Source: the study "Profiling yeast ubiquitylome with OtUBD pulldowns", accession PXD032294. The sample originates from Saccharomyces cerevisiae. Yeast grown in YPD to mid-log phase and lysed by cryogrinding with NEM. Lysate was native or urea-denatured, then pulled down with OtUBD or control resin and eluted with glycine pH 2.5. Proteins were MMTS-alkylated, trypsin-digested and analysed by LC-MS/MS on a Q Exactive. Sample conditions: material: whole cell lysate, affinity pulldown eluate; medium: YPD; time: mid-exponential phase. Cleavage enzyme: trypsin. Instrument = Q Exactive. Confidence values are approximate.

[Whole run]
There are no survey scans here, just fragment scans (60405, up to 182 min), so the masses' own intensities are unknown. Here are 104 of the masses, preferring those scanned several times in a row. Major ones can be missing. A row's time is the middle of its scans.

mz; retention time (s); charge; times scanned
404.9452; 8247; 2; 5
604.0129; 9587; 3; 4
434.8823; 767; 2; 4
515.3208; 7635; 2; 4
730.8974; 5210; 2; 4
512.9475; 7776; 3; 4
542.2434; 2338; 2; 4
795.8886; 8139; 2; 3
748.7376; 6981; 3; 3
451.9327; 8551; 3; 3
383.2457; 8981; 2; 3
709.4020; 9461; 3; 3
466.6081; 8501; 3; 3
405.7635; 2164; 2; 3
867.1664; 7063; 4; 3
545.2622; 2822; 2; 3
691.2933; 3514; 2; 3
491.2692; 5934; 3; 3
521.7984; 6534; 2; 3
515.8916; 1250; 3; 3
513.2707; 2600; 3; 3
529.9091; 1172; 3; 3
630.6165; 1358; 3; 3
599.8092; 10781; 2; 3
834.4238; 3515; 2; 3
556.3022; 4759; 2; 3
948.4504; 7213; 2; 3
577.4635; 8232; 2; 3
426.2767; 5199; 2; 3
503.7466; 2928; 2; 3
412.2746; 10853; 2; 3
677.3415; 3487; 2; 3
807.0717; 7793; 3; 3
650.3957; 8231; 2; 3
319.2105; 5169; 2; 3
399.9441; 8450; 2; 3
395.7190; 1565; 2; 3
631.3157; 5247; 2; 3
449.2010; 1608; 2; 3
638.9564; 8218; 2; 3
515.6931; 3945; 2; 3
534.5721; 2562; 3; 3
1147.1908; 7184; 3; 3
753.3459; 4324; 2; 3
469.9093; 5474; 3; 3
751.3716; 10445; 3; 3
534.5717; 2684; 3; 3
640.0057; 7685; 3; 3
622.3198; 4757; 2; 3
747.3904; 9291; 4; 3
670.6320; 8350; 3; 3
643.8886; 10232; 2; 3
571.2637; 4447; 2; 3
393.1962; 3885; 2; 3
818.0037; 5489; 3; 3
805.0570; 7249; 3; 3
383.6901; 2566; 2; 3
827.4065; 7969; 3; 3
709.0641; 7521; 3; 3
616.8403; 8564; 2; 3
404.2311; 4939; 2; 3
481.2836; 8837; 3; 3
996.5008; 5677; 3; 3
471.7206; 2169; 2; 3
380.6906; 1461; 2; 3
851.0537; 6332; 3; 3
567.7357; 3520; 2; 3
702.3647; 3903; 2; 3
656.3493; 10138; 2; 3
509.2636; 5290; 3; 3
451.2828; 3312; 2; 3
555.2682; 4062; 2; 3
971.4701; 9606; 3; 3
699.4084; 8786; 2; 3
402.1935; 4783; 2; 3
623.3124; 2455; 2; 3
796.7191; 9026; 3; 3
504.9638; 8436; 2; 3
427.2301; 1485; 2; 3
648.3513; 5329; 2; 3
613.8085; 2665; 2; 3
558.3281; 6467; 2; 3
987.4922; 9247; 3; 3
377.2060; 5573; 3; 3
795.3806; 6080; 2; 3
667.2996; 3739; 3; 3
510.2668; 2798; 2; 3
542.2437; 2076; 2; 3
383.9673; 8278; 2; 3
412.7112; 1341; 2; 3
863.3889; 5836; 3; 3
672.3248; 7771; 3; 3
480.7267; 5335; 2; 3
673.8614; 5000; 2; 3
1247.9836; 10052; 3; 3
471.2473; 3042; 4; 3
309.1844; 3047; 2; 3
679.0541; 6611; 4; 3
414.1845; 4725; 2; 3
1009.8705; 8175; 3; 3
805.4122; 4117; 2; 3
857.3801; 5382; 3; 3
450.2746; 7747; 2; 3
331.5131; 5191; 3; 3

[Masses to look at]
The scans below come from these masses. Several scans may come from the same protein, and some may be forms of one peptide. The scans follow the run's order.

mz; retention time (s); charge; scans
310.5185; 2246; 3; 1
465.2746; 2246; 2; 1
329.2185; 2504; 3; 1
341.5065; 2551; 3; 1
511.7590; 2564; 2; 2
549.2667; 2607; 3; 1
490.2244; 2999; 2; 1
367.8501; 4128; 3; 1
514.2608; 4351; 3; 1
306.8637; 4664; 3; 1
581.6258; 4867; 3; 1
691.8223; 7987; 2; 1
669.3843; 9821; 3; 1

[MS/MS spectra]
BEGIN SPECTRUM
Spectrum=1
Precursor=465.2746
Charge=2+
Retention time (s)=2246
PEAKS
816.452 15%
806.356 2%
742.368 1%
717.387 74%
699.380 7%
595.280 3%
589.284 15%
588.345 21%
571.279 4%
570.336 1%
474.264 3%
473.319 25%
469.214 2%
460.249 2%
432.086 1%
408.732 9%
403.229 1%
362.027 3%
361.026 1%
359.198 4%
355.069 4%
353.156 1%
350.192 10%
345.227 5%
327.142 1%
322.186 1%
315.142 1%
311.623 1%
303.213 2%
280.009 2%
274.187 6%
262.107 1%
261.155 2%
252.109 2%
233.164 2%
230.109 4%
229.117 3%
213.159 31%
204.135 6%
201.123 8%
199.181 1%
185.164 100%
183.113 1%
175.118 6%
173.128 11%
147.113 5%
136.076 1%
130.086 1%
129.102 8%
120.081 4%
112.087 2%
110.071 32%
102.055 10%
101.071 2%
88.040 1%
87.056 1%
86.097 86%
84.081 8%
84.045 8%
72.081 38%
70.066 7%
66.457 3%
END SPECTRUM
First choice: LVEDGIRK
Posterior probability: 99%
Source protein: Citrate/oxoglutarate carrier protein (YHM2, Q04013)
Explained peaks:
72.081: V immonium
84.045: E-H2O immonium
84.081: K-NH3 immonium
86.097: L/I immonium
88.040: D immonium
102.055: E immonium
112.087: R-NH3 immonium
129.102: y1-H2O
130.086: y1-NH3
147.113: y1
185.164: a2
201.123: int VE-CO
213.159: b2
229.117: int VE
303.213: y2
350.192: y6-H2O(2+)
359.198: y6(2+)
408.732: y7(2+)
473.319: y4
570.336: y5-H2O
588.345: y5
699.380: y6-H2O
717.387: y6
816.452: y7

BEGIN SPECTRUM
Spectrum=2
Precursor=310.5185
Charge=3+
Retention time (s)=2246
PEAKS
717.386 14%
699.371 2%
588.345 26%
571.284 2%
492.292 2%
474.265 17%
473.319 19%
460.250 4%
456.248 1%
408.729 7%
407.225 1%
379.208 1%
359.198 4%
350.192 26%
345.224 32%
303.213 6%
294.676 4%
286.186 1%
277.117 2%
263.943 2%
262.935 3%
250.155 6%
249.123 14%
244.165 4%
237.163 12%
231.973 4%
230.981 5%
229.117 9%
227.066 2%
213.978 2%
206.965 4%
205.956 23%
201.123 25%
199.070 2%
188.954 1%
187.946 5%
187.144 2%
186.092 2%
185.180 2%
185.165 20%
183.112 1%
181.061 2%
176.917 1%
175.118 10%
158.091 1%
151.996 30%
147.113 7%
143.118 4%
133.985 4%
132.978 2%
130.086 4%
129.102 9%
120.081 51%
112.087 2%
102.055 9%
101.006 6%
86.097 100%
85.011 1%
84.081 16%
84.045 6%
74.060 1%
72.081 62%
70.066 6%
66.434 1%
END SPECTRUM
Same neutral mass as scan 1, in a different charge state and at about the same time. Shared peaks include scan 1's y1, y2, y4, y5, y6, y6(2+) and y7(2+).
First choice: LVEDGIRK
Posterior probability: 99%
Source protein: Citrate/oxoglutarate carrier protein (YHM2, Q04013)
Explained peaks:
72.081: V immonium
74.060: y1(2+)
84.045: E-H2O immonium
84.081: K-NH3 immonium
86.097: L/I immonium
102.055: E immonium
112.087: R-NH3 immonium
129.102: y1-H2O
130.086: y1-NH3
147.113: y1
185.165: a2
201.123: int VE-CO
229.117: int VE
237.163: y4(2+)
286.186: y2-NH3
294.676: y5(2+)
303.213: y2
350.192: y6-H2O(2+)
359.198: y6(2+)
408.729: y7(2+)
473.319: y4
588.345: y5
699.371: y6-H2O
717.386: y6

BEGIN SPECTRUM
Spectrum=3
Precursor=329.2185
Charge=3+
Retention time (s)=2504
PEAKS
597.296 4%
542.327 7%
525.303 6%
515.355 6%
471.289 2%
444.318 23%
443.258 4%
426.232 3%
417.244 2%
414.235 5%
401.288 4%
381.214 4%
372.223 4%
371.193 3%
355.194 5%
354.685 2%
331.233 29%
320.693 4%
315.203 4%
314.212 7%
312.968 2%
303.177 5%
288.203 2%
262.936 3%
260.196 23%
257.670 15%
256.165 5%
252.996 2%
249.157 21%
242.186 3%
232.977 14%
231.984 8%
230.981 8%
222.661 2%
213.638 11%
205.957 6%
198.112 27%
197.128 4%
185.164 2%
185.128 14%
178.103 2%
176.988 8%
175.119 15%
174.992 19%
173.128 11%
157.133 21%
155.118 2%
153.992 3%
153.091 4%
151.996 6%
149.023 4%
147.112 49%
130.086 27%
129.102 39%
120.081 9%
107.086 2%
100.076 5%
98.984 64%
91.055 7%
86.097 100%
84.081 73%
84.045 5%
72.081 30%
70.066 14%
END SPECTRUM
First choice: KKDVALAIK
Posterior probability: 99%
Source protein: Alpha-1,3/1,6-mannosyltransferase ALG2 (ALG2, P43636)
Explained peaks:
72.081: V immonium
84.081: K-NH3 immonium
86.097: L/I immonium
129.102: b2(2+)
130.086: y1-NH3
147.112: y1
157.133: int AL-CO
178.103: b3-NH3(2+)
185.128: int AL
222.661: y4(2+)
242.186: y2-H2O
256.165: int ALA
260.196: y2
331.233: y3
355.194: b3-NH3
372.223: b3
414.235: int KDVA
444.318: y4
471.289: b4
515.355: y5
525.303: b5-NH3
542.327: b5

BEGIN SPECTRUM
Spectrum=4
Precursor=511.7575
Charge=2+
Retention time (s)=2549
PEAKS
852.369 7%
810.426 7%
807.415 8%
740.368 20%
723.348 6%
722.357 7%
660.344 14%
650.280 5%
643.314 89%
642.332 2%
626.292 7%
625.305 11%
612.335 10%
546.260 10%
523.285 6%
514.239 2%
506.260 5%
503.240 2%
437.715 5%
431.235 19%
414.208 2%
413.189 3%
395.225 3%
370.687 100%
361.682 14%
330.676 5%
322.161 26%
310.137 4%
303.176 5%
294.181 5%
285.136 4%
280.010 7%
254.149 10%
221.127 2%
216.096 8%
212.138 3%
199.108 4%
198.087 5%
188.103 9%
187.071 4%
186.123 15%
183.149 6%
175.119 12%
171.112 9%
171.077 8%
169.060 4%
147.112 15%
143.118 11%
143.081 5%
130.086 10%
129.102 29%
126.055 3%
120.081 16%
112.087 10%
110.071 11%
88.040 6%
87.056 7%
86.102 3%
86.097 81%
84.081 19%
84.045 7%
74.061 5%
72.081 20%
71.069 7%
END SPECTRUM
First choice: NTFHQTFK
Posterior probability: 99%
Source protein: Alpha-1,3/1,6-mannosyltransferase ALG2 (ALG2, P43636)
Explained peaks:
74.061: T immonium
84.045: Q-NH3 immonium
84.081: K-NH3 immonium
87.056: a1
110.071: H immonium
120.081: F immonium
129.102: y1-H2O
130.086: y1-NH3
147.112: y1
188.103: a2
198.087: b2-H2O
216.096: b2
294.181: y2
322.161: y5-NH3(2+)
330.676: y5(2+)
395.225: y3
413.189: int FHQ
503.240: precursor-NH3(2+)
506.260: y4-NH3
514.239: int TFHQ
523.285: y4
642.332: y5-H2O
643.314: y5-NH3
660.344: y5
807.415: y6

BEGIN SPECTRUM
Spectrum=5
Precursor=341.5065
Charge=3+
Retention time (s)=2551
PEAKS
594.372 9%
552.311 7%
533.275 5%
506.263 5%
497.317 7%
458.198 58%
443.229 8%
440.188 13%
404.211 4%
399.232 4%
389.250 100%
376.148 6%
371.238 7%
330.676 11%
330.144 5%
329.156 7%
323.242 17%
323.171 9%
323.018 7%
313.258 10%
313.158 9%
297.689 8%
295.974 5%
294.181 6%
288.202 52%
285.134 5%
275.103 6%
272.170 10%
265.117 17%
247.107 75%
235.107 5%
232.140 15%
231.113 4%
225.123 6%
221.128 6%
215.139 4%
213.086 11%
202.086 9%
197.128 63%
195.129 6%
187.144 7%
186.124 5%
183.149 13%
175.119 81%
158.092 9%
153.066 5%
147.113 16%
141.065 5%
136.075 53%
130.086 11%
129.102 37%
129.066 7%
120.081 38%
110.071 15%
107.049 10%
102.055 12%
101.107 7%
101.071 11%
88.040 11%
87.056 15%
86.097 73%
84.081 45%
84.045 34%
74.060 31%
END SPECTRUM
Same neutral mass as scan 4, in a different charge state and at about the same time. The peaks in common include that scan's y1, y2 and y5(2+).
First choice: NTFHQTFK
Posterior probability: 90%
Source protein: Alpha-1,3/1,6-mannosyltransferase ALG2 (ALG2, P43636)
Explained peaks:
74.060: y1(2+)
84.045: Q-NH3 immonium
84.081: K-NH3 immonium
87.056: a1
101.071: Q immonium
101.107: K immonium
110.071: H immonium
120.081: F immonium
129.102: y1-H2O
130.086: y1-NH3
147.113: y1
294.181: y2
330.676: y5(2+)
404.211: y6(2+)
506.263: y4-NH3

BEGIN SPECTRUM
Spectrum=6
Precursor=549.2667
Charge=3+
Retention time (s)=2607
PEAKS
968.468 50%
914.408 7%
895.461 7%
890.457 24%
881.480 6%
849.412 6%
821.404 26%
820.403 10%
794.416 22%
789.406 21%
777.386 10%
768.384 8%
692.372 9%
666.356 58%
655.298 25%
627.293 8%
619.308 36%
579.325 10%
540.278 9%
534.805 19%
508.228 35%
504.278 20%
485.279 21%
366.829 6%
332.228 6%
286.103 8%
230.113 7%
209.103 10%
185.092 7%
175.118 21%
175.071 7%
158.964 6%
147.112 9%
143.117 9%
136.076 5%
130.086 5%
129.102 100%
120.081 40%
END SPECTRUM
First choice: HAQGNFTTGIDGDKGK
Posterior probability: 99%
Source protein: T-complex protein 1 subunit gamma (CCT3, P39077)
Explained peaks:
120.081: F immonium
129.102: y1-H2O
130.086: y1-NH3
147.112: y1
209.103: b2
332.228: y3
504.278: y5
508.228: b5
619.308: y6
655.298: b6
789.406: y8
890.457: y9
914.408: b9

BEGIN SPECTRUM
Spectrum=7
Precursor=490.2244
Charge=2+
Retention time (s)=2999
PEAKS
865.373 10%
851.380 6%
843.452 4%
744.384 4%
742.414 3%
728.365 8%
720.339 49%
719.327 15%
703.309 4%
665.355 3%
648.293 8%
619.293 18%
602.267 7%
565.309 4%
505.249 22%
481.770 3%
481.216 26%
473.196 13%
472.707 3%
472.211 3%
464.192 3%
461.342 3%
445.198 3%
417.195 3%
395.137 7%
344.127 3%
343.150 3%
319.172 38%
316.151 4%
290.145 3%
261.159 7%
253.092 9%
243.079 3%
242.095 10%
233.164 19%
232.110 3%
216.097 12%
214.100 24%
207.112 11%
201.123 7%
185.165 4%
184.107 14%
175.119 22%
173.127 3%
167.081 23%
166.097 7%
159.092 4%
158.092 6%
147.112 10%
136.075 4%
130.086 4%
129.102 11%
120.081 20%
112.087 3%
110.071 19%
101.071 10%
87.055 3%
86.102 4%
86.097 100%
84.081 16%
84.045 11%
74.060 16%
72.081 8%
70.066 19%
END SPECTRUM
First choice: QMTNWGSR
Posterior probability: 99%
Source protein: Citrate/oxoglutarate carrier protein (YHM2, Q04013)
Explained peaks:
74.060: T immonium
84.045: Q-NH3 immonium
87.055: N immonium
101.071: a1
112.087: R-NH3 immonium
158.092: y1-NH3
159.092: W immonium
175.119: y1
232.110: a2
242.095: b2-H2O
243.079: b2-NH3
319.172: y3
344.127: b3-NH3
481.216: precursor-H2O(2+)
505.249: y4
602.267: y5-NH3
619.293: y5
703.309: y6-NH3
720.339: y6
851.380: y7

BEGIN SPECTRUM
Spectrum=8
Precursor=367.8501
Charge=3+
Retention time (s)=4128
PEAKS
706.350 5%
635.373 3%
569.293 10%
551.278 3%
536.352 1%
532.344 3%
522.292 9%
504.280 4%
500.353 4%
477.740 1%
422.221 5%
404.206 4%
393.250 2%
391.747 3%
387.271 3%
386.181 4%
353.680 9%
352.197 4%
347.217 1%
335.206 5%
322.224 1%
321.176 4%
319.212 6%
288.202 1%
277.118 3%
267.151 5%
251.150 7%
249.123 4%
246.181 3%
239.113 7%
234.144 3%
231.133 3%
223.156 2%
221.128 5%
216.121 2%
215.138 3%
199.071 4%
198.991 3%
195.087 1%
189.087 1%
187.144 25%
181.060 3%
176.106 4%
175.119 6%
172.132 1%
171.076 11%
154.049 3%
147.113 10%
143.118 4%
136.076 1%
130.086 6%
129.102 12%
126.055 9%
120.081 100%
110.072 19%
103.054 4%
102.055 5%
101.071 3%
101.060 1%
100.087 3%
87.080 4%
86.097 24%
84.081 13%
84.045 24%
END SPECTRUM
First choice: FFTHFTSSK
Posterior probability: 99%
Source protein: Siderophore iron transporter 1 (SIT1, P39980)
Explained peaks:
84.081: K-NH3 immonium
110.072: H immonium
120.081: F immonium
129.102: y1-H2O
130.086: y1-NH3
147.113: y1
171.076: int TS-H2O
189.087: int TS
221.128: int FT-CO
234.144: y2
239.113: int TH
249.123: int FT
267.151: a2
321.176: y3
353.680: y6(2+)
386.181: int FTH
404.206: y7(2+)
422.221: y4
477.740: y8(2+)
551.278: y5-H2O
569.293: y5
706.350: y6

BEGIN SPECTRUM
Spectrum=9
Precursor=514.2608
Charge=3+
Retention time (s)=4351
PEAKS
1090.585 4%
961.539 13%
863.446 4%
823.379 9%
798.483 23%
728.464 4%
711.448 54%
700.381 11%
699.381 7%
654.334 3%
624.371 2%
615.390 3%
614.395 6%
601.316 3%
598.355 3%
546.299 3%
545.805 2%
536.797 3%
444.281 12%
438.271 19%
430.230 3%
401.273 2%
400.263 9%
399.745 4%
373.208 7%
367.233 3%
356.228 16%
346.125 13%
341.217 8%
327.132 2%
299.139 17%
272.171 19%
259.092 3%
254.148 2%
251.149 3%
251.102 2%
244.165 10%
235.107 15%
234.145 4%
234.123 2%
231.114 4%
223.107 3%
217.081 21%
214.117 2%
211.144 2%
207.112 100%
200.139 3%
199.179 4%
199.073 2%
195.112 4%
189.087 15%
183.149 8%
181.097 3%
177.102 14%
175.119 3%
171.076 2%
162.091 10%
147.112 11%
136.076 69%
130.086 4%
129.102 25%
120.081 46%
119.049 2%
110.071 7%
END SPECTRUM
First choice: SFSEEYSPTIKPR
Posterior probability: 99%
Source protein: Mitochondrial Rho GTPase 1 (GEM1, P39722)
Explained peaks:
120.081: F immonium
136.076: Y immonium
175.119: y1
189.087: int SE-CO
207.112: a2
217.081: int SE
223.107: int YS-CO
235.107: b2
251.102: int YS
259.092: int EE
272.171: y2
346.125: int SEE
356.228: y6(2+)
399.745: y7(2+)
400.263: y3
536.797: y9-H2O(2+)
601.316: y10-H2O(2+)
614.395: y5
711.448: y6
798.483: y7
961.539: y8
1090.585: y9

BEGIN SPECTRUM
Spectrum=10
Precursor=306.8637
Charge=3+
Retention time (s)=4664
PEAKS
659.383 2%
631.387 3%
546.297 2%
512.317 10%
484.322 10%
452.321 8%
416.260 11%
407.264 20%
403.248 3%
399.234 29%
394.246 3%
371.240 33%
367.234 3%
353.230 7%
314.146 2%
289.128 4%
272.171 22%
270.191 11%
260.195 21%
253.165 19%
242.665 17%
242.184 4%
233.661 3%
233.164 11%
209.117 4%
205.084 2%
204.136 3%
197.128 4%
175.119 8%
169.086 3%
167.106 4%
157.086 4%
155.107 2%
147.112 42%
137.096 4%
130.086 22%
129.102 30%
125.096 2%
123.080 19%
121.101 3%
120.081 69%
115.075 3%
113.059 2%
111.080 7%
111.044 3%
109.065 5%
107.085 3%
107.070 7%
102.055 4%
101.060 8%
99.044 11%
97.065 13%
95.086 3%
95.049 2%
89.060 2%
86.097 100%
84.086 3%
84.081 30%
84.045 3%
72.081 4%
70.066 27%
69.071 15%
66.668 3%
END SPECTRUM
First choice: LREIFLK
Posterior probability: 99%
Source protein: AMP deaminase (AMD1, P15274)
Explained peaks:
84.045: E-H2O immonium
84.081: K-NH3 immonium
86.097: L/I immonium
102.055: E immonium
120.081: F immonium
129.102: y1-H2O
130.086: y1-NH3
147.112: y1
204.136: y3(2+)
242.184: y2-H2O
253.165: b2-NH3
260.195: y2
270.191: b2
371.240: a3
394.246: y6-H2O(2+)
399.234: b3
403.248: y6(2+)
407.264: y3
484.322: a4
512.317: b4
631.387: a5
659.383: b5

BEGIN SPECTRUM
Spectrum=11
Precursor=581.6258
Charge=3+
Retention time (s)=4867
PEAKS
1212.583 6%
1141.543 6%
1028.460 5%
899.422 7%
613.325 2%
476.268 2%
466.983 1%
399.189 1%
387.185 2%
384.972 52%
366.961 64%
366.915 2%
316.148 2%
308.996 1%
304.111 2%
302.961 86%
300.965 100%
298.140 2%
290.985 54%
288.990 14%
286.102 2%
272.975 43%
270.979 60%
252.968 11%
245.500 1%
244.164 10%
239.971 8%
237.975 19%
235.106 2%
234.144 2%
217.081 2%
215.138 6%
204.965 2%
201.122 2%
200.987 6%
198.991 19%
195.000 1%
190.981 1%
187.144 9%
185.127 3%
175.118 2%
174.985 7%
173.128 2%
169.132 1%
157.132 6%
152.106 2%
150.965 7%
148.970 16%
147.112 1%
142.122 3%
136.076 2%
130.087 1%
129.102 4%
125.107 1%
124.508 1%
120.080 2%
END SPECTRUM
First choice: LTDSIALEGNDHLESK picked at isotope +1
Posterior probability: 90%
Source protein: Siderophore iron transporter 1 (SIT1, P39980)
Explained peaks:
129.102: y1-H2O
130.087: y1-NH3
147.112: y1
187.144: a2
215.138: b2
234.144: y2
399.189: b4-H2O
476.268: y4
613.325: y5
899.422: y8
1028.460: y9
1141.543: y10
1212.583: y11

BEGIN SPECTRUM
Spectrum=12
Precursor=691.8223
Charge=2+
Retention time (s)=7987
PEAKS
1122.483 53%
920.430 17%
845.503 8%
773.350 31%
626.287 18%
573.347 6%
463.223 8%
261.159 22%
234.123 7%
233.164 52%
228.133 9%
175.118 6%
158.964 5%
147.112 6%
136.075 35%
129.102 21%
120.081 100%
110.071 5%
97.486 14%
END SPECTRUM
First choice: FLSDFFYSNSR
Posterior probability: 99%
Source protein: PHO85 cyclin-6 (PCL6, P40038) (or a close relative)
Explained peaks:
120.081: F immonium
136.075: Y immonium
175.118: y1
233.164: a2
261.159: b2
626.287: y5
773.350: y6
1122.483: y9

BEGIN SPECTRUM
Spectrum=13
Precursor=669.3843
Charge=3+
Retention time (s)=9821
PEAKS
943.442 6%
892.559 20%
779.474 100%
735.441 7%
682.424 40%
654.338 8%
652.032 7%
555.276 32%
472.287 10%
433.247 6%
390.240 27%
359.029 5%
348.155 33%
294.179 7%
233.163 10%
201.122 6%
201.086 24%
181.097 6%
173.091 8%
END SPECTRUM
First choice: AEFIPTIQDVLPPISIPR
Posterior probability: 90%
Source protein: Mitochondrial Rho GTPase 1 (GEM1, P39722)
Explained peaks:
173.091: a2
201.086: b2
201.122: int IS
348.155: b3
390.240: y7(2+)
472.287: y4
555.276: int PTIQD
682.424: y6
779.474: y7
892.559: y8

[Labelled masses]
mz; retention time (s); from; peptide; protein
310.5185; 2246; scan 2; LVEDGIRK; YHM2
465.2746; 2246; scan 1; LVEDGIRK; YHM2
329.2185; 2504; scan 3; KKDVALAIK; ALG2
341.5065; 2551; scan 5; NTFHQTFK; ALG2
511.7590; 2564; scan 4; NTFHQTFK; ALG2
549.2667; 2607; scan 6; HAQGNFTTGIDGDKGK; CCT3
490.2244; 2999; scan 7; QMTNWGSR; YHM2
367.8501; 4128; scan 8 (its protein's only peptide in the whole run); FFTHFTSSK; SIT1 (rests on one peptide)
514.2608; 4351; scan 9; SFSEEYSPTIKPR; GEM1
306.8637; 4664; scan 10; LREIFLK; AMD1
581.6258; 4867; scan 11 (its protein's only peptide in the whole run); LTDSIALEGNDHLESK picked at isotope +1; SIT1 (rests on one peptide)
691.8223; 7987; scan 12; FLSDFFYSNSR; PCL6 (or a close relative)
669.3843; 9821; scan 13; AEFIPTIQDVLPPISIPR; GEM1

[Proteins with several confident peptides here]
- Scans 1, 2 and 7: 2 peptides of Citrate/oxoglutarate carrier protein (YHM2, Q04013). These scans cover residues 182-189 and 195-202 of its 314 residues.
- Scans 3, 4 and 5: 2 peptides of Alpha-1,3/1,6-mannosyltransferase ALG2 (ALG2, P43636). These scans cover residues 174-181 and 229-237 of its 503 residues.
- Scans 8 and 11: 2 peptides of Siderophore iron transporter 1 (SIT1, P39980). These scans cover residues 584-599 and 616-624 of its 628 residues.
- Scans 9 and 13: 2 peptides of Mitochondrial Rho GTPase 1 (GEM1, P39722). These scans cover residues 28-45 and 472-484 of its 662 residues.